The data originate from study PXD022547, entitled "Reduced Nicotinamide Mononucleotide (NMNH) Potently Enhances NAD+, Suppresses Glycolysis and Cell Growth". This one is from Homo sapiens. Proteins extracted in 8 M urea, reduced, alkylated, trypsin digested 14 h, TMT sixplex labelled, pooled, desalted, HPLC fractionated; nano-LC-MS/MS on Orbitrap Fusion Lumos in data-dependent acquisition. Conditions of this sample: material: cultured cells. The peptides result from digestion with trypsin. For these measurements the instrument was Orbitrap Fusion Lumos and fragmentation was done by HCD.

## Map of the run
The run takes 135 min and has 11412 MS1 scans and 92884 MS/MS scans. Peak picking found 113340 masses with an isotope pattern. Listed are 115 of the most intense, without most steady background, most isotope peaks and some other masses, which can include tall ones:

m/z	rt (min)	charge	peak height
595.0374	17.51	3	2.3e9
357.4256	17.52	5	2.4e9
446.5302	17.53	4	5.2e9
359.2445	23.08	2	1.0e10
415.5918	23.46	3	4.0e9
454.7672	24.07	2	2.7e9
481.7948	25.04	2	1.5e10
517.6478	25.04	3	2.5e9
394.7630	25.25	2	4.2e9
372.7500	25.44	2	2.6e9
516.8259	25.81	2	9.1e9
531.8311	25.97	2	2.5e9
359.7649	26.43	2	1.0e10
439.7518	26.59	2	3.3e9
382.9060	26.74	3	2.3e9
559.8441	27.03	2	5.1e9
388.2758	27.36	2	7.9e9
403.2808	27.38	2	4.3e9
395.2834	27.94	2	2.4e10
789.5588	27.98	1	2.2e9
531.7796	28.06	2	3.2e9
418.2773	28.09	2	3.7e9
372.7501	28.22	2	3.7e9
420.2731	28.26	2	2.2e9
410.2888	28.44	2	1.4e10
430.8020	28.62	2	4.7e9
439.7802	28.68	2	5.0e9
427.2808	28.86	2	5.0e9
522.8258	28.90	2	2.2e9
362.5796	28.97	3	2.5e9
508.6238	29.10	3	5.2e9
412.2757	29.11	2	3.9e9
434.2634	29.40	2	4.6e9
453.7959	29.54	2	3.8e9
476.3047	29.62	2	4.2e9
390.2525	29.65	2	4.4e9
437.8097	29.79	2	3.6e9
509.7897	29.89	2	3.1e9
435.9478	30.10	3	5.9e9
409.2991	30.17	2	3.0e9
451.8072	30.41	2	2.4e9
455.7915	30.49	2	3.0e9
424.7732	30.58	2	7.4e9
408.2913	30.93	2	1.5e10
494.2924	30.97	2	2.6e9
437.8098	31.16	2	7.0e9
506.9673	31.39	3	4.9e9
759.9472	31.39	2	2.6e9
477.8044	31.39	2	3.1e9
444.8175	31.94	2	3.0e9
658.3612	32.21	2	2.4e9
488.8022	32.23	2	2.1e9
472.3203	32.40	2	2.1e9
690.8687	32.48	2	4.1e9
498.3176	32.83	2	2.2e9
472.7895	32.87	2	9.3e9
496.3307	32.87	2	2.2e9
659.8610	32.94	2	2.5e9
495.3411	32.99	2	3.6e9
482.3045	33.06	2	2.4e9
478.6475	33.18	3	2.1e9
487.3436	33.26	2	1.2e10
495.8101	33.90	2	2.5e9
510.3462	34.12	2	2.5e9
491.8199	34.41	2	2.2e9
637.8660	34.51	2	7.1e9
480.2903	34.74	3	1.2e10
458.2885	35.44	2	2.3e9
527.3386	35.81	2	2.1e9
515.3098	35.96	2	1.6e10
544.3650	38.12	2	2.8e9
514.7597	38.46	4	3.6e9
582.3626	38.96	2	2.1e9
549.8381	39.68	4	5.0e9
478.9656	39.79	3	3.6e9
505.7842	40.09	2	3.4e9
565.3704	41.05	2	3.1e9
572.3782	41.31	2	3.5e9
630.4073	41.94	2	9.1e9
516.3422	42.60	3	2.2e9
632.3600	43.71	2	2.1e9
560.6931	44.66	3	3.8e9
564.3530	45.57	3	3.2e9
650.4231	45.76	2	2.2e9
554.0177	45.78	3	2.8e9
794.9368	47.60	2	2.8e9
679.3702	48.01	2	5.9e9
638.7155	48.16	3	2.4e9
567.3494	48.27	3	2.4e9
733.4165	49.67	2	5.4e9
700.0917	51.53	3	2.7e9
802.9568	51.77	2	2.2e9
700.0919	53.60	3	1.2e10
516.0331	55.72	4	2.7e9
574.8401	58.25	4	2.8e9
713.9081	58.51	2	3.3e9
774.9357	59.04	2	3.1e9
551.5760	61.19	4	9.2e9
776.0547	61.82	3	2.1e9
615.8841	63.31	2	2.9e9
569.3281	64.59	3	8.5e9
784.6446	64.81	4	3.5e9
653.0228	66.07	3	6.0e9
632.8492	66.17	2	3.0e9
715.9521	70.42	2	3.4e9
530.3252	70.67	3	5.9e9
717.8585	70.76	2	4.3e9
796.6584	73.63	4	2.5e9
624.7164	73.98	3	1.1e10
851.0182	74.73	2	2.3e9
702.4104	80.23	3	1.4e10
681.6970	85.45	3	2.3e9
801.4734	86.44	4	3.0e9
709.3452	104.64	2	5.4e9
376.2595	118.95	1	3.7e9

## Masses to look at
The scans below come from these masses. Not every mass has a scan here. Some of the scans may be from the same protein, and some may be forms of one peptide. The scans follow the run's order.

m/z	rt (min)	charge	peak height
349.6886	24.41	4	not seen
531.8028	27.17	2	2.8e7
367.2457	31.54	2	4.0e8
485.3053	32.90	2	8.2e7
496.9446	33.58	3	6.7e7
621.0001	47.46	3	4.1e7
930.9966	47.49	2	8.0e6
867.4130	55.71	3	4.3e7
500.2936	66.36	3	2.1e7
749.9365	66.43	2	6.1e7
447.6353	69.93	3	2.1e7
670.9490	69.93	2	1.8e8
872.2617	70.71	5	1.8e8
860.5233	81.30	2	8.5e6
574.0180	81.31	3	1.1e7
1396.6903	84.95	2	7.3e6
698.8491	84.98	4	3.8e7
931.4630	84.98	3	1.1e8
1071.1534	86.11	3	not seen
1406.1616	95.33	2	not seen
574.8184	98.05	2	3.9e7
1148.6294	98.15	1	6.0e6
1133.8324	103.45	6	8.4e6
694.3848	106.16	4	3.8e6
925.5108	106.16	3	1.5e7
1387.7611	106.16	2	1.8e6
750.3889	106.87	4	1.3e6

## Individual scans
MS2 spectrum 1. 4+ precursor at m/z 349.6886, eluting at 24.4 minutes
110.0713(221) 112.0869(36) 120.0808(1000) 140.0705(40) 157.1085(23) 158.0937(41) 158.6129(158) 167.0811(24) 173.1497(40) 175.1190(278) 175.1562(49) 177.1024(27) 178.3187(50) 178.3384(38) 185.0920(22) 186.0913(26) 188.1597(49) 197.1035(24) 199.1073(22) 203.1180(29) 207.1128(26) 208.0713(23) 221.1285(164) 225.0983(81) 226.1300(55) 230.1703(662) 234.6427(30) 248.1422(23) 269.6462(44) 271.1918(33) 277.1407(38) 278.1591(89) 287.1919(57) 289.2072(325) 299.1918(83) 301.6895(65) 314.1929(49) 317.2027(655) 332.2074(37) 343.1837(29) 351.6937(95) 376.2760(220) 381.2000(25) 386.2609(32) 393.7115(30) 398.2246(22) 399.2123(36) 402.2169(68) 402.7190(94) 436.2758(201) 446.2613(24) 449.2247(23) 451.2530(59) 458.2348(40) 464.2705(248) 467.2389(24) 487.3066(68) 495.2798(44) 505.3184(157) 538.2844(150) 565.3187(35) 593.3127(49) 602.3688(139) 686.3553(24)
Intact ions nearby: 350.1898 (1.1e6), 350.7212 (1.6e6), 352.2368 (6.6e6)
Suggested sequence: [TMT6plex]-SFETFSHRR
ID confidence: 0.99
Identified fragments: 110.0713 is Imm-H | 112.0869 is Imm-R-NH3 | 120.0808 is Imm-F | 157.1085 is y1-H2O | 158.0937 is y1-NH3 | 175.1190 is y1 | 197.1035 is internal-SH-CO | 225.0983 is internal-SH | 226.1300 is y3-NH3^2 | 230.1703 is cleaved tag | 234.6427 is y3^2 | 269.6462 is y4-NH3^2 | 278.1591 is y4^2 | 289.2072 is a1 | 314.1929 is y2-NH3 | 317.2027 is b1 | 343.1837 is y5-NH3^2 | 351.6937 is y5^2 | 381.2000 is internal-SHR | 402.2169 is y6^2 | 436.2758 is a2 | 446.2613 is b2-H2O | 451.2530 is y3-NH3 | 464.2705 is b2 | 538.2844 is y4-NH3 | 565.3187 is a3 | 593.3127 is b3

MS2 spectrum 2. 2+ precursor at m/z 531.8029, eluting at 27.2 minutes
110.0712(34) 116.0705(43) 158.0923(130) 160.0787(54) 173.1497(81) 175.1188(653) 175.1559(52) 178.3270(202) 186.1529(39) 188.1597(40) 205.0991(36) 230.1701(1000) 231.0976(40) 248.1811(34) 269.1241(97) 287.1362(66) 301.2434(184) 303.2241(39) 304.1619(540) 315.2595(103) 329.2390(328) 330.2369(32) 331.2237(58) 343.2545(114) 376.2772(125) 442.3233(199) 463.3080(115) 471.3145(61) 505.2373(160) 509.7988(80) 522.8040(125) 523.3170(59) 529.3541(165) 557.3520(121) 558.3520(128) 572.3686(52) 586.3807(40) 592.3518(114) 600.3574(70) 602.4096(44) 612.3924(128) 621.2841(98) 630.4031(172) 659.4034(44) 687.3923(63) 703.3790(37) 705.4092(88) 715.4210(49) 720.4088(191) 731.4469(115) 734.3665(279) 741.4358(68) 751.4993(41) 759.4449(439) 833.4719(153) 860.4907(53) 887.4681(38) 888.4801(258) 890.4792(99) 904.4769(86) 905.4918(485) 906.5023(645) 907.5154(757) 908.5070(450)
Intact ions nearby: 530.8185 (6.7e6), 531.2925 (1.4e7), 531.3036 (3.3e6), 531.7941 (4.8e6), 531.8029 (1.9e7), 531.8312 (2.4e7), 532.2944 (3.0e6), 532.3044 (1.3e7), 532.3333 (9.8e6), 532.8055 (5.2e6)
Suggested sequence: [TMT6plex]-VLSTEER
ID confidence: 0.99
Identified fragments: 158.0923 is y1-NH3 | 175.1188 is y1 | 230.1701 is cleaved tag | 287.1362 is y2-NH3 | 301.2434 is a1 | 304.1619 is y2 | 329.2390 is b1 | 442.3233 is b2 | 529.3541 is b3 | 602.4096 is a4 | 612.3924 is b4-H2O | 621.2841 is y5 | 630.4031 is b4 | 731.4469 is a5 | 734.3665 is y6 | 741.4358 is b5-H2O | 759.4449 is b5 | 860.4907 is a6 | 888.4801 is b6

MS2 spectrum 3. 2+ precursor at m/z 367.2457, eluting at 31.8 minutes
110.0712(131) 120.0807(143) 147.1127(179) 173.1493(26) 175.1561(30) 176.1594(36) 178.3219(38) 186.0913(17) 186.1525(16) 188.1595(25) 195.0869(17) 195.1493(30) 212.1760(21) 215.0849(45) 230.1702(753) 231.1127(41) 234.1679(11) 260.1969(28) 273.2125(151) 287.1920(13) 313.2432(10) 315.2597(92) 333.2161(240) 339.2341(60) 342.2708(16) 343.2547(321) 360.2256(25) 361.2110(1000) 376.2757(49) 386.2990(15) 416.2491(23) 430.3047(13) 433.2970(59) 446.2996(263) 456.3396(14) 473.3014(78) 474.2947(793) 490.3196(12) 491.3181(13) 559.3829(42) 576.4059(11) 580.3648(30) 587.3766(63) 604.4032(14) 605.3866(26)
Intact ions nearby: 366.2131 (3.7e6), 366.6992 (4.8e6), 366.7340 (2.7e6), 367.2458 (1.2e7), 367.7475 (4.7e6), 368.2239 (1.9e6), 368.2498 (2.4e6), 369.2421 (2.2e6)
Suggested sequence: unknown

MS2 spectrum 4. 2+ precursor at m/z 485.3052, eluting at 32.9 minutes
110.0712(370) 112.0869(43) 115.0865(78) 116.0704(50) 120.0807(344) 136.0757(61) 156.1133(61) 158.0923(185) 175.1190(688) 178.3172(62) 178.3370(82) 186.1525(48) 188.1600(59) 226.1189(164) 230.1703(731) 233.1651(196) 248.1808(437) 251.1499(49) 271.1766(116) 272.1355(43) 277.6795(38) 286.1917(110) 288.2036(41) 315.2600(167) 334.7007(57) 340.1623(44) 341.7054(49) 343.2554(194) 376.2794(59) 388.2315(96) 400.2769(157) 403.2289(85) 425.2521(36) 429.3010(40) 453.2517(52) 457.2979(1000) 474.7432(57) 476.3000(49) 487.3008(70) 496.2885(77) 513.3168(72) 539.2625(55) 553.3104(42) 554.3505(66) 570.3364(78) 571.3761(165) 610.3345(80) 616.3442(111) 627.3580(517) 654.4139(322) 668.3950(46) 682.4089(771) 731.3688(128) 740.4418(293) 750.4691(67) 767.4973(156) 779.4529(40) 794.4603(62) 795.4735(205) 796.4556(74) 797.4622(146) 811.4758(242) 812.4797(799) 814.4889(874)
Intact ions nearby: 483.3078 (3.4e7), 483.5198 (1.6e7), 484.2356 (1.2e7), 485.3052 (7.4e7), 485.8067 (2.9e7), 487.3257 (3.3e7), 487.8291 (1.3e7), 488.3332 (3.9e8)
Suggested sequence: [TMT6plex]-LGGPQLR
ID confidence: 0.99
Identified fragments: 112.0869 is Imm-R-NH3 | 158.0923 is y1-NH3 | 175.1190 is y1 | 230.1703 is cleaved tag | 271.1766 is y2-NH3 | 288.2036 is y2 | 315.2600 is a1 | 340.1623 is internal-GGPQ | 343.2554 is b1 | 400.2769 is b2 | 429.3010 is a3 | 457.2979 is b3 | 476.3000 is parent-H2O^2 | 496.2885 is y4-NH3 | 513.3168 is y4 | 553.3104 is y5-NH3 | 554.3505 is b4 | 570.3364 is y5 | 610.3345 is y6-NH3 | 627.3580 is y6 | 654.4139 is a5 | 682.4089 is b5

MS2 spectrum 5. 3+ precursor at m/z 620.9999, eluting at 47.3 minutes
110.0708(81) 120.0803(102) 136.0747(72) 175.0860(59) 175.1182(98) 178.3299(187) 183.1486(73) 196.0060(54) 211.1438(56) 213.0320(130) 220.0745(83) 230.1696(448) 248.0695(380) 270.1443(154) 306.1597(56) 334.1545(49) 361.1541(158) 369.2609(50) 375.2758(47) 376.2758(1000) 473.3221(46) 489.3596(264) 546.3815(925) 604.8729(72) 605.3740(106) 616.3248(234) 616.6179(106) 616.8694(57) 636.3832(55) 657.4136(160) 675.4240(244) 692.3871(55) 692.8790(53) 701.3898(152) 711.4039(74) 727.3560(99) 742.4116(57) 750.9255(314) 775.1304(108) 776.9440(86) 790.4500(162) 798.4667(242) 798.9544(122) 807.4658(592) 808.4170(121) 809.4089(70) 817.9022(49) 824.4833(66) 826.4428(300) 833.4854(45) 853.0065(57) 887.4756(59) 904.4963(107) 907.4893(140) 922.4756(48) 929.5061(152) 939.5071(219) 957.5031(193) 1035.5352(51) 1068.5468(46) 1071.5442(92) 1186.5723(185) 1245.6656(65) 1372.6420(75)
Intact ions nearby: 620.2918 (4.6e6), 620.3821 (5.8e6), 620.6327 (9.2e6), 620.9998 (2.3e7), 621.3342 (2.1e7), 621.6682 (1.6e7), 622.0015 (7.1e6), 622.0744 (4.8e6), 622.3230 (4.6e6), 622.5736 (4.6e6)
Suggested sequence: SC[Carbamidomethyl]LVRPLMNDEGLK[TMT6plex]
ID confidence: 0.99
Identified fragments: 183.1486 is internal-PL-CO | 211.1438 is internal-PL | 220.0745 is a2 | 230.1696 is cleaved tag | 248.0695 is b2 | 361.1541 is b3 | 369.2609 is internal-LVR | 376.2758 is y1 | 489.3596 is y2 | 546.3815 is y3 | 616.3248 is b5 | 657.4136 is y4-H2O | 675.4240 is y4 | 692.3871 is y10-H2O^2 | 692.8790 is y10-NH3^2 | 701.3898 is y10^2 | 742.4116 is y11-NH3^2 | 750.9255 is y11^2 | 790.4500 is y5 | 798.4667 is y12-H2O^2 | 798.9544 is y12-NH3^2 | 807.4658 is y12^2 | 887.4756 is y13^2 | 904.4963 is y6 | 929.5061 is a8 | 957.5031 is b8 | 1035.5352 is y7 | 1071.5442 is b9 | 1186.5723 is b10 | 1245.6656 is y9 | 1372.6420 is b12

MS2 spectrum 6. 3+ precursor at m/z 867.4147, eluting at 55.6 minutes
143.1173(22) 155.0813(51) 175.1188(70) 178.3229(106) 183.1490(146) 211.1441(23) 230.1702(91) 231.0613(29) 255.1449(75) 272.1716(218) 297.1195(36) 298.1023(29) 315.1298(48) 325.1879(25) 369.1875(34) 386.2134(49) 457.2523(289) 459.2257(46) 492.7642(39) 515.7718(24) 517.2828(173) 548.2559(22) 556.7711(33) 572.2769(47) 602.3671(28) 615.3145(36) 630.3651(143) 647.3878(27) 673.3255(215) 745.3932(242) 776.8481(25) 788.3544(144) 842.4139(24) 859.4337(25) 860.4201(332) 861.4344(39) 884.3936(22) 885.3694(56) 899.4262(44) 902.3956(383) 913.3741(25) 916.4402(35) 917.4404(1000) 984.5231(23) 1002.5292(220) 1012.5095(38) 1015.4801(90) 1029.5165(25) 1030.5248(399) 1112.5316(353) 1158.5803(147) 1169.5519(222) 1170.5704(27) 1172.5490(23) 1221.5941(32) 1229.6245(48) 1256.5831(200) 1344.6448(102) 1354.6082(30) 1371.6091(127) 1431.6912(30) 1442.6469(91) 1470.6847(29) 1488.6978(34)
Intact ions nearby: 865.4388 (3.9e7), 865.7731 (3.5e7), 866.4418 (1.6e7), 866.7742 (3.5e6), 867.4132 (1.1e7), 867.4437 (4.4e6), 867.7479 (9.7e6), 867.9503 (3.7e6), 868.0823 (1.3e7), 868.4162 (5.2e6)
Suggested sequence: [TMT6plex]-GTELDDGIQADSGPINDTDANPR
ID confidence: 0.99
Identified fragments: 155.0813 is internal-GP | 175.1188 is y1 | 183.1490 is internal-PI-CO | 211.1441 is internal-PI | 230.1702 is cleaved tag | 231.0613 is internal-DD | 255.1449 is y2-NH3 | 272.1716 is y2 | 315.1298 is internal-QAD | 325.1879 is internal-PIN | 369.1875 is y3-NH3 | 386.2134 is y3 | 457.2523 is y4 | 517.2828 is b3 | 548.2559 is y10-NH3^2 | 556.7711 is y10^2 | 572.2769 is y5 | 602.3671 is a4 | 630.3651 is b4 | 673.3255 is y6 | 745.3932 is b5 | 776.8481 is y15-H2O^2 | 788.3544 is y7 | 860.4201 is b6 | 884.3936 is y8-H2O | 885.3694 is y8-NH3 | 899.4262 is b7-H2O | 902.3956 is y8 | 917.4404 is b7 | 1002.5292 is a8 | 1012.5095 is b8-H2O | 1015.4801 is y9 | 1030.5248 is b8 | 1112.5316 is y10 | 1158.5803 is b9 | 1169.5519 is y11 | 1229.6245 is b10 | 1256.5831 is y12 | 1344.6448 is b11 | 1371.6091 is y13 | 1431.6912 is b12 | 1442.6469 is y14 | 1470.6847 is b13-H2O | 1488.6978 is b13

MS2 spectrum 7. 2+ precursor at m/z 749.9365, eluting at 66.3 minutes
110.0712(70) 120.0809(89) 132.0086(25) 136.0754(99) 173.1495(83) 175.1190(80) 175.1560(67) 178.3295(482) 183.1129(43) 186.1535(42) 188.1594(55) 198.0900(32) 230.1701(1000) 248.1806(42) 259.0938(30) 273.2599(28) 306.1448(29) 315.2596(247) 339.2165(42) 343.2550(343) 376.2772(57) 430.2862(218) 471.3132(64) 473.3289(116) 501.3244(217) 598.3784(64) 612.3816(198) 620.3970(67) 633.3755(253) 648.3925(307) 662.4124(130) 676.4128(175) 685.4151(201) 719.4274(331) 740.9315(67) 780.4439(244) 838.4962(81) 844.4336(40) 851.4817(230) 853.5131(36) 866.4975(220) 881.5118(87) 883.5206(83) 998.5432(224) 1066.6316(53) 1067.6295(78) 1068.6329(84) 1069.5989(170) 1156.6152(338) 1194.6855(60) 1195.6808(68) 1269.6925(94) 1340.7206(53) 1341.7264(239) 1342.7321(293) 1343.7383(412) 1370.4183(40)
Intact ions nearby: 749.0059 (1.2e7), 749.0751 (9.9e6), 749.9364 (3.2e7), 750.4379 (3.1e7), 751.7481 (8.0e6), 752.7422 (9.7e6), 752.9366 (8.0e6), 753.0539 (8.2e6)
Suggested sequence: [TMT6plex]-LSAFAFK[TMT6plex]QE
ID confidence: 0.99
Identified fragments: 120.0809 is Imm-F | 230.1701 is cleaved tag | 259.0938 is y2-NH3 | 306.1448 is internal-SAF | 315.2596 is a1 | 343.2550 is b1 | 430.2862 is b2 | 473.3289 is a3 | 501.3244 is b3 | 612.3816 is b7^2 | 620.3970 is a4 | 633.3755 is y3 | 648.3925 is b4 | 676.4128 is b8^2 | 719.4274 is b5 | 740.9315 is parent-H2O^2 | 780.4439 is y4 | 851.4817 is y5 | 866.4975 is b6 | 998.5432 is y6 | 1069.5989 is y7 | 1156.6152 is y8

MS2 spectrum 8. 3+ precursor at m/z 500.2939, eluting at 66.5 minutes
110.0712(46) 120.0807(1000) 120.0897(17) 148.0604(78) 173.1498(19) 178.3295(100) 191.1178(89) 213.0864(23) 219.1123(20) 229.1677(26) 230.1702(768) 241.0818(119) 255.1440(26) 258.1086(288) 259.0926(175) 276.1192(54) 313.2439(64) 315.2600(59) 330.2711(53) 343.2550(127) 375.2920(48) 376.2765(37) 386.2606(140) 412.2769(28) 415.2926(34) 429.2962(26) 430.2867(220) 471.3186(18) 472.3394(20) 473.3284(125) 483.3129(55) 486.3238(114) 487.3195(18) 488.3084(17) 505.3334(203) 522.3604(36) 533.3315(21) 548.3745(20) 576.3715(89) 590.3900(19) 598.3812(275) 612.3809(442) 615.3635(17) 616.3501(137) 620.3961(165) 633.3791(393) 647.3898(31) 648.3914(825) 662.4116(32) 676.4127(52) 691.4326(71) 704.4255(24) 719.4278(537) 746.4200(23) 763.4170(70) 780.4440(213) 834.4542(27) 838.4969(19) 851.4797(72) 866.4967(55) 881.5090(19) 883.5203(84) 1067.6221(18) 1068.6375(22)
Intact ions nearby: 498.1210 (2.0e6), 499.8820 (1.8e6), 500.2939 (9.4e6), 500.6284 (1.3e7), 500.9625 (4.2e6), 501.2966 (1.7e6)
Same neutral mass as scan 7, in a different charge state and at about the same time. Shared peaks include that scan's b4, b5, b6, b7^2, b8^2, y3, y4 and y5.
Suggested sequence: [TMT6plex]-LSAFAFK[TMT6plex]QE
ID confidence: 0.99
Identified fragments: 120.0807 is Imm-F | 148.0604 is y1 | 191.1178 is internal-AF-CO | 219.1123 is internal-AF | 230.1702 is cleaved tag | 258.1086 is y2-H2O | 259.0926 is y2-NH3 | 276.1192 is y2 | 315.2600 is a1 | 343.2550 is b1 | 412.2769 is b2-H2O | 430.2867 is b2 | 473.3284 is a3 | 483.3129 is b3-H2O | 486.3238 is internal-K[TMT6plex]Q | 505.3334 is internal-FK[TMT6plex] | 576.3715 is internal-AFK[TMT6plex] | 612.3809 is b7^2 | 615.3635 is y3-H2O | 616.3501 is y3-NH3 | 620.3961 is a4 | 633.3791 is y3 | 648.3914 is b4 | 676.4127 is b8^2 | 691.4326 is a5 | 704.4255 is internal-AFK[TMT6plex]Q | 719.4278 is b5 | 763.4170 is y4-NH3 | 780.4440 is y4 | 834.4542 is y5-NH3 | 838.4969 is a6 | 851.4797 is y5 | 866.4967 is b6

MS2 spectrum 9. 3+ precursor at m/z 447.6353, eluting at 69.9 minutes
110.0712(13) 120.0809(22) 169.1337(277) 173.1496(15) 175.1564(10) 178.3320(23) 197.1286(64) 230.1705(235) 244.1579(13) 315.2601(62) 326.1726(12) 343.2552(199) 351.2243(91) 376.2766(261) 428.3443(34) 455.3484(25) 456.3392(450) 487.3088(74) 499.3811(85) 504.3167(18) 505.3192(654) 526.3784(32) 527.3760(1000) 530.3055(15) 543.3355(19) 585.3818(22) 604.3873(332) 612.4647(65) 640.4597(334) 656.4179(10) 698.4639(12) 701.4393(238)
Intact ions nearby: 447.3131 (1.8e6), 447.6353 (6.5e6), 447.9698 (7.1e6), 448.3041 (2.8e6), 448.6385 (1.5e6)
Suggested sequence: [TMT6plex]-LLAIPVEK[TMT6plex]
ID confidence: 0.99
Identified fragments: 169.1337 is internal-PV-CO | 197.1286 is internal-PV | 230.1705 is cleaved tag | 244.1579 is y2-H2O^2 | 315.2601 is a1 | 326.1726 is internal-PVE | 343.2552 is b1 | 351.2243 is y4^2 | 376.2766 is y1 | 428.3443 is a2 | 456.3392 is b2 | 487.3088 is y2-H2O | 499.3811 is a3 | 505.3192 is y2 | 527.3760 is b3 | 604.3873 is y3 | 612.4647 is a4 | 640.4597 is b4 | 701.4393 is y4

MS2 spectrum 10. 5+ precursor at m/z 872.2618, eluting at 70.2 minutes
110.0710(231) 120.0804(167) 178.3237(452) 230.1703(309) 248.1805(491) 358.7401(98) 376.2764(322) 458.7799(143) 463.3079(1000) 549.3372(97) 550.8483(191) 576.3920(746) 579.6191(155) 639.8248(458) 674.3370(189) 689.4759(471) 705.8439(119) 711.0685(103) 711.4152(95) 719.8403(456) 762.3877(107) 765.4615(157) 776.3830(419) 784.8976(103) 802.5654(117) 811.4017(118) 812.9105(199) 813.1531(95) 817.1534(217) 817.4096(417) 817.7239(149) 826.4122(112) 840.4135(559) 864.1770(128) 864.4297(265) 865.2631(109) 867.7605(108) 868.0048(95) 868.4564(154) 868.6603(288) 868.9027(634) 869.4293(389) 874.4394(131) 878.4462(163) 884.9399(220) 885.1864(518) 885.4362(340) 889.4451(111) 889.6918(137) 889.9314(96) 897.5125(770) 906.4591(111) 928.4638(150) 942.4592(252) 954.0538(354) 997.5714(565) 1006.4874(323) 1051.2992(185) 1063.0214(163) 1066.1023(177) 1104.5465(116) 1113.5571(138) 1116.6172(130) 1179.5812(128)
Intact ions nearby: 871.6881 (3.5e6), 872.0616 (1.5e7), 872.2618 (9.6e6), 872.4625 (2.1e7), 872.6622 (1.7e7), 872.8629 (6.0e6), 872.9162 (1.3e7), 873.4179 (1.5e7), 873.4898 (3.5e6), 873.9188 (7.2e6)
Suggested sequence: none found

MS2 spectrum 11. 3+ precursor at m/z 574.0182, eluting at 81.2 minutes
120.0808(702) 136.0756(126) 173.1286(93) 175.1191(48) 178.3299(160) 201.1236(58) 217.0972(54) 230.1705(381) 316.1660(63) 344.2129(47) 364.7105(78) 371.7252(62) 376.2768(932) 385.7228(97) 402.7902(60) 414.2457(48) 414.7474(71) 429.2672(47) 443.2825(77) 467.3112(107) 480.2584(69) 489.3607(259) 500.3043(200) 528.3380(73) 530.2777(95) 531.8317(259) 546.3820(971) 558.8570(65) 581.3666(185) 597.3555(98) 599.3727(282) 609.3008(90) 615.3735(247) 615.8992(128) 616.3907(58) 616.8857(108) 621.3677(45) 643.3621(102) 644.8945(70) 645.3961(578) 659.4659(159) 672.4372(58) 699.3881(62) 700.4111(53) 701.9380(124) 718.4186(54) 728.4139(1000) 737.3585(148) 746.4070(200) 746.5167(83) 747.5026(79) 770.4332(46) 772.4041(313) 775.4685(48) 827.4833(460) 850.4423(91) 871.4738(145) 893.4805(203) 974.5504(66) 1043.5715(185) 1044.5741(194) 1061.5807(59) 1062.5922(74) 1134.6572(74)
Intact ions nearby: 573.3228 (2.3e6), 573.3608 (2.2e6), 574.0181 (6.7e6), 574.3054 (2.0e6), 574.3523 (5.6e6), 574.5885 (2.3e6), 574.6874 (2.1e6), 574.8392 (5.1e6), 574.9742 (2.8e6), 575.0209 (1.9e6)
Suggested sequence: [TMT6plex]-NVGVEVFSLGIK[TMT6plex]
ID confidence: 0.99
Identified fragments: 120.0808 is Imm-F | 173.1286 is internal-SL-CO | 201.1236 is internal-SL | 230.1705 is cleaved tag | 344.2129 is b1 | 376.2768 is y1 | 443.2825 is b2 | 489.3607 is y2 | 500.3043 is b3 | 546.3820 is y3 | 581.3666 is b4-H2O | 599.3727 is b4 | 659.4659 is y4 | 728.4139 is b5 | 827.4833 is b6 | 974.5504 is b7 | 1043.5715 is b8-H2O | 1044.5741 is b8-H2O isotope | 1061.5807 is b8 | 1062.5922 is b8 isotope

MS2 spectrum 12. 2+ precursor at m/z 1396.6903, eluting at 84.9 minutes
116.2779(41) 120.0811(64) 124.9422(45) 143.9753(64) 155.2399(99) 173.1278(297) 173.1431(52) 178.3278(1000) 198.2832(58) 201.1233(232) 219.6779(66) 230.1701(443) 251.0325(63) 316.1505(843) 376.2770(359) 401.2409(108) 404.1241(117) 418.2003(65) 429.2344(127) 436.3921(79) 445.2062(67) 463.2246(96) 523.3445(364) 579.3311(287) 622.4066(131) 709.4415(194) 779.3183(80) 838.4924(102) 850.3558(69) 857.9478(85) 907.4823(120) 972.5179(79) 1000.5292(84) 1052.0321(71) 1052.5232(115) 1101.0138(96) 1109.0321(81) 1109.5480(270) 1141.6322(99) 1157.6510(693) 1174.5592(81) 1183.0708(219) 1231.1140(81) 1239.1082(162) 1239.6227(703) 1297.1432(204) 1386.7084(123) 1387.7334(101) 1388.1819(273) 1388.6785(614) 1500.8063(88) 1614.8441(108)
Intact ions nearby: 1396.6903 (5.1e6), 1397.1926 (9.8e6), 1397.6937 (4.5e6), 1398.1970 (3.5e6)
Suggested sequence: SLDLFNC[Carbamidomethyl]EVTNLNDYRESVFK[TMT6plex]
ID confidence: 0.99
Identified fragments: 120.0811 is Imm-F | 173.1278 is a2 | 201.1233 is b2 | 230.1701 is cleaved tag | 316.1505 is b3 | 376.2770 is y1 | 401.2409 is a4 | 404.1241 is internal-NC[Carbamidomethyl]E | 429.2344 is b4 | 523.3445 is y2 | 622.4066 is y3 | 709.4415 is y4 | 838.4924 is y5 | 857.9478 is y12^2 | 907.4823 is y13^2 | 1052.0321 is y15^2 | 1109.0321 is y16^2 | 1157.6510 is y7 | 1239.1082 is y18^2 | 1386.7084 is y9 | 1388.1819 is parent-NH3^2 | 1388.6785 is b12-H2O

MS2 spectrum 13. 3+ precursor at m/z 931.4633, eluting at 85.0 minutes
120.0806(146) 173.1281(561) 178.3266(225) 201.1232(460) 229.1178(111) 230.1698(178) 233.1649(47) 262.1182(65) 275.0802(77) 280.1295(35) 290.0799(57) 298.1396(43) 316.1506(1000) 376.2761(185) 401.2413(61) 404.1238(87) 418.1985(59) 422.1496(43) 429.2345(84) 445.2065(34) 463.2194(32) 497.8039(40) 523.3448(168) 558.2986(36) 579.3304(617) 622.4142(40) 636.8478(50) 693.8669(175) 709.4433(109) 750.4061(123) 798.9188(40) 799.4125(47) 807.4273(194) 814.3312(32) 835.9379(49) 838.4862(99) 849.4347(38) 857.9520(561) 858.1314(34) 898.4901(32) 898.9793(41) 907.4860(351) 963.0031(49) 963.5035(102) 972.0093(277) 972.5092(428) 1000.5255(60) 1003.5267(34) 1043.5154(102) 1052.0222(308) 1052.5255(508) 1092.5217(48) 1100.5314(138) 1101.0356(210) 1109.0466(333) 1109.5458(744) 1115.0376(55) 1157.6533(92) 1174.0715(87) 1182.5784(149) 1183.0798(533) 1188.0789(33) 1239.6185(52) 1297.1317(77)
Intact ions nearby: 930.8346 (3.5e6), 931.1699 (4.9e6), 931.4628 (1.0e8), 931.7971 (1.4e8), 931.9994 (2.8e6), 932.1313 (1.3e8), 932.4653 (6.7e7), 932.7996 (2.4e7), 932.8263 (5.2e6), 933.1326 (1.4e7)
The same neutral mass as scan 12, at another charge and at about the same time. Recurring here: scan 12's y3, y4, y5, y7, y12^2, y13^2, y15^2 and y16^2.
Suggested sequence: SLDLFNC[Carbamidomethyl]EVTNLNDYRESVFK[TMT6plex]
ID confidence: 0.99
Identified fragments: 120.0806 is Imm-F | 173.1281 is a2 | 201.1232 is b2 | 229.1178 is internal-LD | 230.1698 is cleaved tag | 262.1182 is internal-FN | 275.0802 is internal-NC[Carbamidomethyl] | 290.0799 is internal-C[Carbamidomethyl]E | 298.1396 is b3-H2O | 316.1506 is b3 | 376.2761 is y1 | 401.2413 is a4 | 404.1238 is internal-NC[Carbamidomethyl]E | 422.1496 is internal-FNC[Carbamidomethyl] | 429.2345 is b4 | 463.2194 is internal-ESVF | 523.3448 is y2 | 558.2986 is b5-H2O | 579.3304 is y7^2 | 622.4142 is y3 | 636.8478 is y8^2 | 693.8669 is y9^2 | 709.4433 is y4 | 750.4061 is y10^2 | 798.9188 is y11-NH3^2 | 807.4273 is y11^2 | 838.4862 is y5 | 849.4347 is y12-NH3^2 | 857.9520 is y12^2 | 898.9793 is y13-NH3^2 | 907.4860 is y13^2 | 963.0031 is y14-H2O^2 | 963.5035 is y14-NH3^2 | 972.0093 is y14^2 | 972.5092 is y14^2 isotope | 1043.5154 is y15-NH3^2 | 1052.0222 is y15^2 | 1052.5255 is y15^2 isotope | 1100.5314 is y16-NH3^2 | 1101.0356 is y16-NH3^2 isotope | 1109.0466 is y16^2 | 1109.5458 is y16^2 isotope | 1157.6533 is y7 | 1174.0715 is y17-NH3^2 | 1182.5784 is y17^2

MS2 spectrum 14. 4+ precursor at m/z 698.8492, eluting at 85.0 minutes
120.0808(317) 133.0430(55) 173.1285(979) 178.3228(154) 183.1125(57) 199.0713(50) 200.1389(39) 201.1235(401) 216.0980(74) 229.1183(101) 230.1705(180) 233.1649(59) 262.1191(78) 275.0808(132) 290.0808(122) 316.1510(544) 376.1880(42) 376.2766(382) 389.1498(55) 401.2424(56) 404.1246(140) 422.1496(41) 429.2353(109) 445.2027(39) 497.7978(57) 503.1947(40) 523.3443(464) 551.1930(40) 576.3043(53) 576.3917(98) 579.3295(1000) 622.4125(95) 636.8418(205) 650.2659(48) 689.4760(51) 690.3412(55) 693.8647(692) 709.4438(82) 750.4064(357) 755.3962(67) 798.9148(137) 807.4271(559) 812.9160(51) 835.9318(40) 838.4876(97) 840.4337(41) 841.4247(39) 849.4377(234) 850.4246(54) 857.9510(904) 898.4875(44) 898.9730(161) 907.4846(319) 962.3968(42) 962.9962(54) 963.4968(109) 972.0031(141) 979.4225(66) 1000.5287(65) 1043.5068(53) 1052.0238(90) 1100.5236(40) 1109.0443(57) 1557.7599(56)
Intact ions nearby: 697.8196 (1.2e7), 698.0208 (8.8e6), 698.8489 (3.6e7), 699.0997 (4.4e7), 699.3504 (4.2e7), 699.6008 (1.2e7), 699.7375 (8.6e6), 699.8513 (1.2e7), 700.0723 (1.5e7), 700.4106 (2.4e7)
The same neutral mass as scan 13, at another charge and at about the same time. Recurring here: scan 13's y9^2, y10^2, y11^2, y12^2, y13^2, y14^2, y15^2 and y16^2.
Suggested sequence: SLDLFNC[Carbamidomethyl]EVTNLNDYRESVFK[TMT6plex]
ID confidence: 0.99
Identified fragments: 120.0808 is Imm-F | 133.0430 is Imm-C(cam) | 173.1285 is a2 | 183.1125 is b2-H2O | 201.1235 is b2 | 216.0980 is internal-TN | 229.1183 is internal-LD | 230.1705 is cleaved tag | 262.1191 is internal-FN | 275.0808 is internal-NC[Carbamidomethyl] | 290.0808 is internal-C[Carbamidomethyl]E | 316.1510 is b3 | 376.1880 is internal-DLF | 376.2766 is y1 | 389.1498 is internal-C[Carbamidomethyl]EV | 401.2424 is a4 | 404.1246 is internal-NC[Carbamidomethyl]E | 422.1496 is internal-FNC[Carbamidomethyl] | 429.2353 is b4 | 497.7978 is y6^2 | 503.1947 is internal-NC[Carbamidomethyl]EV | 523.3443 is y2 | 551.1930 is internal-FNC[Carbamidomethyl]E | 576.3043 is b5 | 579.3295 is y7^2 | 622.4125 is y3 | 636.8418 is y8^2 | 690.3412 is b6 | 693.8647 is y9^2 | 709.4438 is y4 | 750.4064 is y10^2 | 798.9148 is y11-NH3^2 | 807.4271 is y11^2 | 838.4876 is y5 | 849.4377 is y12-NH3^2 | 857.9510 is y12^2 | 898.4875 is y13-H2O^2 | 898.9730 is y13-NH3^2 | 907.4846 is y13^2 | 962.3968 is b8-NH3 | 962.9962 is y14-H2O^2 | 963.4968 is y14-NH3^2 | 972.0031 is y14^2 | 979.4225 is b8 | 1043.5068 is y15-NH3^2 | 1052.0238 is y15^2 | 1100.5236 is y16-NH3^2 | 1109.0443 is y16^2

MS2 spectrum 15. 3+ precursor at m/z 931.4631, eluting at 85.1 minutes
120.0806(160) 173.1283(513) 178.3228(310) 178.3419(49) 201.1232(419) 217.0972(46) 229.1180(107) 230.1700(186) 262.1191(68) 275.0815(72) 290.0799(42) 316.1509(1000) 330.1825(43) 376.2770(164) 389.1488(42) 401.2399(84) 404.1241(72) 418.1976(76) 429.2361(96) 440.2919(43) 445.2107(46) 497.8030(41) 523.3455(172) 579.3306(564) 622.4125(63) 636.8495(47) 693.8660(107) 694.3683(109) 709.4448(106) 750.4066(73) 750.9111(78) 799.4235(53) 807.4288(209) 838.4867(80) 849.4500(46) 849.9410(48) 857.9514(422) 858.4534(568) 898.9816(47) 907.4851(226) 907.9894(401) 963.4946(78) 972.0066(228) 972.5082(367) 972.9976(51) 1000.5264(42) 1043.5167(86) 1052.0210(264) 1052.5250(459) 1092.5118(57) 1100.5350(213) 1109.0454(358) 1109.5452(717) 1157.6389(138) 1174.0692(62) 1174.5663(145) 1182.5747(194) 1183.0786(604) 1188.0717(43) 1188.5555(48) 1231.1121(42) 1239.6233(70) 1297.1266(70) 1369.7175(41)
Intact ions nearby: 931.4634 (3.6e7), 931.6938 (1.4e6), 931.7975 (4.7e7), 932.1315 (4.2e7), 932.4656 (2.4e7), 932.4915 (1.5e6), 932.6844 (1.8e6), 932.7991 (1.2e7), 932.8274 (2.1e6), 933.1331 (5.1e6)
Same neutral mass as scan 14, in a different charge state and at about the same time. The peaks in common include scan 14's y9^2, y10^2, y11^2, y12^2, y13^2, y14^2, y15^2 and y16^2.
Suggested sequence: SLDLFNC[Carbamidomethyl]EVTNLNDYRESVFK[TMT6plex]
ID confidence: 0.99
Identified fragments: 120.0806 is Imm-F | 173.1283 is a2 | 201.1232 is b2 | 229.1180 is internal-LD | 230.1700 is cleaved tag | 262.1191 is internal-FN | 275.0815 is internal-NC[Carbamidomethyl] | 290.0799 is internal-C[Carbamidomethyl]E | 316.1509 is b3 | 376.2770 is y1 | 389.1488 is internal-C[Carbamidomethyl]EV | 401.2399 is a4 | 404.1241 is internal-NC[Carbamidomethyl]E | 429.2361 is b4 | 497.8030 is y6^2 | 523.3455 is y2 | 579.3306 is y7^2 | 622.4125 is y3 | 636.8495 is y8^2 | 693.8660 is y9^2 | 694.3683 is y9^2 isotope | 709.4448 is y4 | 750.4066 is y10^2 | 750.9111 is y10^2 isotope | 807.4288 is y11^2 | 838.4867 is y5 | 857.9514 is y12^2 | 858.4534 is y12^2 isotope | 898.9816 is y13-NH3^2 | 907.4851 is y13^2 | 907.9894 is y13^2 isotope | 963.4946 is y14-NH3^2 | 972.0066 is y14^2 | 972.5082 is y14^2 isotope | 1043.5167 is y15-NH3^2 | 1052.0210 is y15^2 | 1052.5250 is y15^2 isotope | 1100.5350 is y16-NH3^2 | 1109.0454 is y16^2 | 1109.5452 is y16^2 isotope | 1174.0692 is y17-NH3^2 | 1174.5663 is y17-NH3^2 isotope | 1182.5747 is y17^2

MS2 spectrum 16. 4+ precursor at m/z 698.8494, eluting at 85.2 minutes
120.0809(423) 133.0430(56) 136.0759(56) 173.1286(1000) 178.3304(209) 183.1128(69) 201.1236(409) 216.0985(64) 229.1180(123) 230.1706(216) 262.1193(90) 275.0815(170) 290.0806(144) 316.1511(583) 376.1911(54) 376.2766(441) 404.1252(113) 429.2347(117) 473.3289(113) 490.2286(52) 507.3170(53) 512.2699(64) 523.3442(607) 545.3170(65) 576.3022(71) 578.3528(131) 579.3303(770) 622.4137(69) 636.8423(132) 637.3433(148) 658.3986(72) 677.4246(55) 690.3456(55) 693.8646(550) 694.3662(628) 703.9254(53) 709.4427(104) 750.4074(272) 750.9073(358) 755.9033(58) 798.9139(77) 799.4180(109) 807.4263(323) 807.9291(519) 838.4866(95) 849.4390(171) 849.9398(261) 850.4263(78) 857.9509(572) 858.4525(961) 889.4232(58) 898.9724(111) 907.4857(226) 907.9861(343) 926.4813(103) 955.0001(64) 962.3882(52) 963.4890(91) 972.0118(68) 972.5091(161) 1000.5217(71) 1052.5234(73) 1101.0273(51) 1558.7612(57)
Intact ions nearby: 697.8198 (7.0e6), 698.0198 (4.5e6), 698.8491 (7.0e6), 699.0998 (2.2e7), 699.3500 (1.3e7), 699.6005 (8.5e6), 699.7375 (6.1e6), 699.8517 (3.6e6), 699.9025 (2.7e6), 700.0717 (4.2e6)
The same neutral mass as scan 13, at another charge and at about the same time. Recurring here: that scan's y7^2, y8^2, y9^2, y10^2, y11^2, y12^2, y13^2 and y14^2.
Suggested sequence: SLDLFNC[Carbamidomethyl]EVTNLNDYRESVFK[TMT6plex]
ID confidence: 0.99
Identified fragments: 120.0809 is Imm-F | 133.0430 is Imm-C(cam) | 136.0759 is Imm-Y | 173.1286 is a2 | 183.1128 is b2-H2O | 201.1236 is b2 | 216.0985 is internal-TN | 229.1180 is internal-LD | 230.1706 is cleaved tag | 262.1193 is internal-FN | 275.0815 is internal-NC[Carbamidomethyl] | 290.0806 is internal-C[Carbamidomethyl]E | 316.1511 is b3 | 376.2766 is y1 | 404.1252 is internal-NC[Carbamidomethyl]E | 429.2347 is b4 | 490.2286 is internal-DLFN | 523.3442 is y2 | 576.3022 is b5 | 579.3303 is y7^2 | 622.4137 is y3 | 636.8423 is y8^2 | 637.3433 is y8^2 isotope | 690.3456 is b6 | 693.8646 is y9^2 | 694.3662 is y9^2 isotope | 709.4427 is y4 | 750.4074 is y10^2 | 750.9073 is y10^2 isotope | 798.9139 is y11-NH3^2 | 799.4180 is y11-NH3^2 isotope | 807.4263 is y11^2 | 807.9291 is y11^2 isotope | 838.4866 is y5 | 849.4390 is y12-NH3^2 | 849.9398 is y12-NH3^2 isotope | 857.9509 is y12^2 | 858.4525 is y12^2 isotope | 898.9724 is y13-NH3^2 | 907.4857 is y13^2 | 907.9861 is y13^2 isotope | 962.3882 is b8-NH3 | 963.4890 is y14-NH3^2 | 972.0118 is y14^2

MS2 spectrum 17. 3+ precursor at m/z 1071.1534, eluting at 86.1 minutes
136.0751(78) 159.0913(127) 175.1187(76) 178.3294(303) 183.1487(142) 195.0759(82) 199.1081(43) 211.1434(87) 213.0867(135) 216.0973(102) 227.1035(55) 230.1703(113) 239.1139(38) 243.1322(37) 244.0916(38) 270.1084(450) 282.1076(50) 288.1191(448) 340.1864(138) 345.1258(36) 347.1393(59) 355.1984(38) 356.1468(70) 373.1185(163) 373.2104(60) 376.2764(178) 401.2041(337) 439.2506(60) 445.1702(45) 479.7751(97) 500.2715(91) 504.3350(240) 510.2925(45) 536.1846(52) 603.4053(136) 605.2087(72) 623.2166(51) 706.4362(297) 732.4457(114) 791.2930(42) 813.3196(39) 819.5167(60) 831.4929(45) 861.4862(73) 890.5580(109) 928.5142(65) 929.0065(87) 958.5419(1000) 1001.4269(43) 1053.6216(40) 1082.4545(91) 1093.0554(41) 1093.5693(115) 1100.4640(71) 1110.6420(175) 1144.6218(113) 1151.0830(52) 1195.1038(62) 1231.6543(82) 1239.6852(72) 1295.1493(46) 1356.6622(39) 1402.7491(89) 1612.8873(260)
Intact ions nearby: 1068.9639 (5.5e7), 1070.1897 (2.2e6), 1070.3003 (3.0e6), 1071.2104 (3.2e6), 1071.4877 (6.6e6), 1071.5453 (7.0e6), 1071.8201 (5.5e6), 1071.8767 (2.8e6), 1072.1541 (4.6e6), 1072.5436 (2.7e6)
Suggested sequence: SQMYSTDYDQILPDC[Carbamidomethyl]YSWPEEVQK[TMT6plex]
ID confidence: 0.90
Identified fragments: 136.0751 is Imm-Y | 159.0913 is Imm-W | 216.0973 is b2 | 230.1703 is cleaved tag | 347.1393 is b3 | 356.1468 is internal-PEE | 373.1185 is internal-PDC[Carbamidomethyl] | 376.2764 is y1 | 479.7751 is y6^2 | 504.3350 is y2 | 536.1846 is internal-PDC[Carbamidomethyl]Y | 603.4053 is y3 | 623.2166 is internal-PDC[Carbamidomethyl]YS | 732.4457 is y4 | 861.4862 is y5 | 958.5419 is y6 | 1144.6218 is y7 | 1231.6543 is y8

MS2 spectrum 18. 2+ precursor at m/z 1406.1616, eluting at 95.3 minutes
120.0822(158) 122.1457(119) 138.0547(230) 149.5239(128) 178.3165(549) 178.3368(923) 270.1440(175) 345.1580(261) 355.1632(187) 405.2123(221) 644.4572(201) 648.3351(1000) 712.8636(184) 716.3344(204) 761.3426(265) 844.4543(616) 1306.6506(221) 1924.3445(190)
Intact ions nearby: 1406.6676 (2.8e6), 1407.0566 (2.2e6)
Suggested sequence: unknown

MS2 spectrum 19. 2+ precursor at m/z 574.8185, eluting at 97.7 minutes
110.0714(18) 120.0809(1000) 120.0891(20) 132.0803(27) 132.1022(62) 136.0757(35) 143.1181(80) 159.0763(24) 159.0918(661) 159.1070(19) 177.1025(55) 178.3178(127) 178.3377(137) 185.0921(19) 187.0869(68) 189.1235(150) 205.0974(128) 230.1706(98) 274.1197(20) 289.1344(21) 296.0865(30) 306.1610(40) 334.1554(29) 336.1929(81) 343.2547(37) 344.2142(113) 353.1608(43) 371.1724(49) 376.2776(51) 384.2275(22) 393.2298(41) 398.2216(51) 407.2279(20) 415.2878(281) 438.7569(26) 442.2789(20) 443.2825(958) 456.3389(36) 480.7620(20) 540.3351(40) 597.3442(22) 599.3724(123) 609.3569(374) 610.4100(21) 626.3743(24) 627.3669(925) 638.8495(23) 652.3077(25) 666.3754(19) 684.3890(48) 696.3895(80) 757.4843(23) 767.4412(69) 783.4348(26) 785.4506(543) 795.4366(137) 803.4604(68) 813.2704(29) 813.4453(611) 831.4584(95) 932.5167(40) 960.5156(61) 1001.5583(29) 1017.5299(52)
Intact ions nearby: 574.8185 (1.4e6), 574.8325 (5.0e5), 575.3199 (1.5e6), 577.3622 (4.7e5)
Suggested sequence: [TMT6plex]-GGVPSWFGL
ID confidence: 0.99
Identified fragments: 120.0809 is Imm-F | 132.1022 is y1 | 159.0918 is Imm-W | 177.1025 is internal-FG-CO | 185.0921 is internal-PS | 189.1235 is y2 | 205.0974 is internal-FG | 230.1706 is cleaved tag | 274.1197 is internal-SW | 306.1610 is internal-WF-CO | 334.1554 is internal-WF | 336.1929 is y3 | 344.2142 is b2 | 353.1608 is internal-PSW-H2O | 371.1724 is internal-PSW | 415.2878 is a3 | 443.2825 is b3 | 540.3351 is b4 | 599.3724 is a5 | 609.3569 is b5-H2O | 627.3669 is b5 | 785.4506 is a6 | 795.4366 is b6-H2O | 813.4453 is b6 | 932.5167 is a7 | 960.5156 is b7 | 1017.5299 is b8

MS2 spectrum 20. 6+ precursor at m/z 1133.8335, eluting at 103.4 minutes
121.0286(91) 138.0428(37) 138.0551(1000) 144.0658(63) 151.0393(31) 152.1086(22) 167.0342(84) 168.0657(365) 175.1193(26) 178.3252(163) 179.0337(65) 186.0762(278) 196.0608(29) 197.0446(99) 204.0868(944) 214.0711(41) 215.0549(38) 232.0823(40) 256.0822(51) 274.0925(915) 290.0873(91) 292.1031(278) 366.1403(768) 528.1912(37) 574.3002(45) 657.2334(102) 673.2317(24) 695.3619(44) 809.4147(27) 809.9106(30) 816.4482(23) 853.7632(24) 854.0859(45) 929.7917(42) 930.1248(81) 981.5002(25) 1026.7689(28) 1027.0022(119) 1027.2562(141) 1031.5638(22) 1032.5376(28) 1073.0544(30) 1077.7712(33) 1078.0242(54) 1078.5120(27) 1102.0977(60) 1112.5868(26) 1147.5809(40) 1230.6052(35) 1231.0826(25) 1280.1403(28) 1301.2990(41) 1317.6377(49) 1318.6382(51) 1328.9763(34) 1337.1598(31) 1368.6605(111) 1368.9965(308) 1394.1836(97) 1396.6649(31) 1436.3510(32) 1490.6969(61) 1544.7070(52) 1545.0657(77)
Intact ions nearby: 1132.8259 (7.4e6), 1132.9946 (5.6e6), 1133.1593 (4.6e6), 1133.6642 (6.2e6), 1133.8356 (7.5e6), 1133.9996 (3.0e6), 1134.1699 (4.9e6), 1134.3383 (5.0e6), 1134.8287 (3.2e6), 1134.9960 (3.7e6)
Suggested sequence: no confident match

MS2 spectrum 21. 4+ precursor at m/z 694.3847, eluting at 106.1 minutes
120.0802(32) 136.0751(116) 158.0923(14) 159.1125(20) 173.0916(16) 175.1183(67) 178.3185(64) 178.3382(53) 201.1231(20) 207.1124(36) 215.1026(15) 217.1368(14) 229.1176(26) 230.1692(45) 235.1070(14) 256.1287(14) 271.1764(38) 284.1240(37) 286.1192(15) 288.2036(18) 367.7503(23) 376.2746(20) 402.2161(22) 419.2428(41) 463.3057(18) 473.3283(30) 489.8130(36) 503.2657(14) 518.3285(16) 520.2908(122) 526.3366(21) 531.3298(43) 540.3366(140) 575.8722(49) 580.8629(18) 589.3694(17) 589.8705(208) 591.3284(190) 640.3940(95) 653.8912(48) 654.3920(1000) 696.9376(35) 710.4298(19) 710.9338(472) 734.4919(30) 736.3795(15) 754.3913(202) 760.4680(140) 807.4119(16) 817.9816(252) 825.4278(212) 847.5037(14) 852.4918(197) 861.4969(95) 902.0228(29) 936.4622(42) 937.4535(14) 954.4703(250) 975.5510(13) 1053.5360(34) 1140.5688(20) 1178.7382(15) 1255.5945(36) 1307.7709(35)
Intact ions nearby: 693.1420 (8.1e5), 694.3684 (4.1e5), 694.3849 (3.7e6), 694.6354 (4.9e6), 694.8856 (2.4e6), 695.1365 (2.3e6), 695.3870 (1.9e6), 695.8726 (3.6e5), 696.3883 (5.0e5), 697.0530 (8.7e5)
Suggested sequence: [TMT6plex]-FK[TMT6plex]PFTVEIVDSVEAYATMLR
ID confidence: 0.99
Identified fragments: 120.0802 is Imm-F | 136.0751 is Imm-Y | 158.0923 is y1-NH3 | 173.0916 is internal-AT | 175.1183 is y1 | 201.1231 is internal-TV | 207.1124 is internal-AY-CO | 215.1026 is internal-VD | 229.1176 is internal-VE | 230.1692 is cleaved tag | 235.1070 is internal-AY | 271.1764 is y2-NH3 | 288.2036 is y2 | 367.7503 is b2^2 | 402.2161 is y3-NH3 | 419.2428 is y3 | 489.8130 is b4^2 | 503.2657 is y4-NH3 | 520.2908 is y4 | 531.3298 is b5-H2O^2 | 540.3366 is b5^2 | 580.8629 is b6-H2O^2 | 589.8705 is b6^2 | 591.3284 is y5 | 654.3920 is b7^2 | 710.9338 is b8^2 | 734.4919 is b2 | 736.3795 is y6-H2O | 754.3913 is y6 | 760.4680 is b9^2 | 807.4119 is y7-H2O | 817.9816 is b10^2 | 825.4278 is y7 | 852.4918 is b11-H2O^2 | 861.4969 is b11^2 | 902.0228 is b12-H2O^2 | 936.4622 is y8-H2O | 954.4703 is y8 | 975.5510 is b13^2 | 1053.5360 is y9 | 1140.5688 is y10 | 1178.7382 is b6 | 1255.5945 is y11 | 1307.7709 is b7

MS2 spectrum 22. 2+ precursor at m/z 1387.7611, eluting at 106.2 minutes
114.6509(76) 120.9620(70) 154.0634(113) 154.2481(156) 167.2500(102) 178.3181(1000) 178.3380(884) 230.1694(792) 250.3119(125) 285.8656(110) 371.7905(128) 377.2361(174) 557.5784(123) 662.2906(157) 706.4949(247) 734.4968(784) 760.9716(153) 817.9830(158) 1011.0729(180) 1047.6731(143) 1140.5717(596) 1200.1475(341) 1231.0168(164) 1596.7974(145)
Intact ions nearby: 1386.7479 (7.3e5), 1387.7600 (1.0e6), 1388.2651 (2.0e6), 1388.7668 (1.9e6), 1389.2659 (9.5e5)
The same neutral mass as scan 21, in a different charge state and at about the same time. Recurring here: that scan's b2, b10^2 and y10.
Suggested sequence: [TMT6plex]-FK[TMT6plex]PFTVEIVDSVEAYATMLR
ID confidence: 0.90
Identified fragments: 230.1694 is cleaved tag | 377.2361 is b1 | 734.4968 is b2 | 817.9830 is b10^2 | 1011.0729 is b14^2 | 1140.5717 is y10 | 1596.7974 is y14

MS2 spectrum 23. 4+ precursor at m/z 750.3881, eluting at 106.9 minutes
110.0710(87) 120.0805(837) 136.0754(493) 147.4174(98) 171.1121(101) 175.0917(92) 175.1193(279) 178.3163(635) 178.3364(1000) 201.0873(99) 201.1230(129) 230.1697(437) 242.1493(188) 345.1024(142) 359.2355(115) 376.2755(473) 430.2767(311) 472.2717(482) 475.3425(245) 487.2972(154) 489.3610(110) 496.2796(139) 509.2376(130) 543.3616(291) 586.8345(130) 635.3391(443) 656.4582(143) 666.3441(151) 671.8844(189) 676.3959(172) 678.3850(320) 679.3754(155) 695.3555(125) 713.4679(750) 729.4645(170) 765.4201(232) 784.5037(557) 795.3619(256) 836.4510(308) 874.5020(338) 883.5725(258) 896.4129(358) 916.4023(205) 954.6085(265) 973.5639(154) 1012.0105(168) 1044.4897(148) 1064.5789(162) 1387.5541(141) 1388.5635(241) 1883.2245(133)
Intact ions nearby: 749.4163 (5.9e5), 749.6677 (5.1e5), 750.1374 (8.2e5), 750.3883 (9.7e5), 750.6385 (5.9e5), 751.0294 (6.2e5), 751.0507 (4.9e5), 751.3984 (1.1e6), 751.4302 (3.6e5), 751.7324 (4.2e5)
Suggested sequence: [TMT6plex]-NQYC[Carbamidomethyl]TFNDDIQGTASVAVAGLLAALR with an M+1 precursor
ID confidence: 0.95
Identified fragments: 120.0805 is Imm-F | 136.0754 is Imm-Y | 171.1121 is internal-VA | 175.1193 is y1 | 230.1697 is cleaved tag | 242.1493 is internal-IQ | 345.1024 is internal-NDD | 430.2767 is y4 | 472.2717 is b2 | 543.3616 is y5 | 635.3391 is b3 | 713.4679 is y7 | 784.5037 is y8 | 795.3619 is b4 | 883.5725 is y9 | 896.4129 is b5 | 954.6085 is y10

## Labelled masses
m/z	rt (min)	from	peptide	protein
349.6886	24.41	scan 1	[TMT6plex]-SFETFSHRR	ALDH3A1
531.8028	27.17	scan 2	[TMT6plex]-VLSTEER	WDHD1
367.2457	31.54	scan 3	unassigned	-
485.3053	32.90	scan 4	[TMT6plex]-LGGPQLR	MRPL23
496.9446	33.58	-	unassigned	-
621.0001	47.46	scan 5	SC[Carbamidomethyl]LVRPLMNDEGLK[TMT6plex]	ALDH3A1
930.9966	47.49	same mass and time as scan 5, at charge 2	SC[Carbamidomethyl]LVRPLMNDEGLK[TMT6plex]	ALDH3A1
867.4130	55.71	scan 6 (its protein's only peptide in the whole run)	[TMT6plex]-GTELDDGIQADSGPINDTDANPR	CASP7 (rests on one peptide)
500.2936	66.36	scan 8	[TMT6plex]-LSAFAFK[TMT6plex]QE	WDHD1
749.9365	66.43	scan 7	[TMT6plex]-LSAFAFK[TMT6plex]QE	WDHD1
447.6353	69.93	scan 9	[TMT6plex]-LLAIPVEK[TMT6plex]	WDHD1
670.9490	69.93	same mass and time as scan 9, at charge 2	[TMT6plex]-LLAIPVEK[TMT6plex]	WDHD1
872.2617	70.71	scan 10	unassigned	-
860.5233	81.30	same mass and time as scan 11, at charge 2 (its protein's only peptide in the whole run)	[TMT6plex]-NVGVEVFSLGIK[TMT6plex]	COL12A1 (rests on one peptide)
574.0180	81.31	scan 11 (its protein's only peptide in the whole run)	[TMT6plex]-NVGVEVFSLGIK[TMT6plex]	COL12A1 (rests on one peptide)
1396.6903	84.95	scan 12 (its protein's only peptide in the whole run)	SLDLFNC[Carbamidomethyl]EVTNLNDYRESVFK[TMT6plex]	ANP32B (rests on one peptide)
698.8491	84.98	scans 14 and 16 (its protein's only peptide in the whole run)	SLDLFNC[Carbamidomethyl]EVTNLNDYRESVFK[TMT6plex]	ANP32B (rests on one peptide)
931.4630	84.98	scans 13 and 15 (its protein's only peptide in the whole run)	SLDLFNC[Carbamidomethyl]EVTNLNDYRESVFK[TMT6plex]	ANP32B (rests on one peptide)
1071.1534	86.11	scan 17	SQMYSTDYDQILPDC[Carbamidomethyl]YSWPEEVQK[TMT6plex]	ME1
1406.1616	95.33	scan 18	unassigned	-
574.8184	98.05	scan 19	[TMT6plex]-GGVPSWFGL	MRPL23
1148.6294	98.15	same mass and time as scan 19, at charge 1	[TMT6plex]-GGVPSWFGL	MRPL23
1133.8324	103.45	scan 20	unassigned	-
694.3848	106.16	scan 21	[TMT6plex]-FK[TMT6plex]PFTVEIVDSVEAYATMLR	PGM1
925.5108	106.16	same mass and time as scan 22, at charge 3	[TMT6plex]-FK[TMT6plex]PFTVEIVDSVEAYATMLR	PGM1
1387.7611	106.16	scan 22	[TMT6plex]-FK[TMT6plex]PFTVEIVDSVEAYATMLR	PGM1
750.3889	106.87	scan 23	[TMT6plex]-NQYC[Carbamidomethyl]TFNDDIQGTASVAVAGLLAALR with an M+1 precursor	ME1

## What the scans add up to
- Scans 1 and 5: 2 peptides of Aldehyde dehydrogenase, dimeric NADP-preferring (ALDH3A1, P30838). These scans cover residues 418-440 of its 453 residues.
- Scans 2, 7, 8 and 9: 3 peptides of WD repeat and HMG-box DNA-binding protein 1 (WDHD1, O75717). These scans cover residues 201-208, 1056-1062 and 1121-1129 of its 1129 residues.
- Scans 4 and 19: 2 peptides of Large ribosomal subunit protein uL23m (MRPL23, Q16540). These scans cover residues 12-18 and 145-153 of its 153 residues.
- Scans 17 and 23: 2 peptides of NADP-dependent malic enzyme (ME1, P48163). These scans cover residues 261-286 and 542-565 of its 572 residues.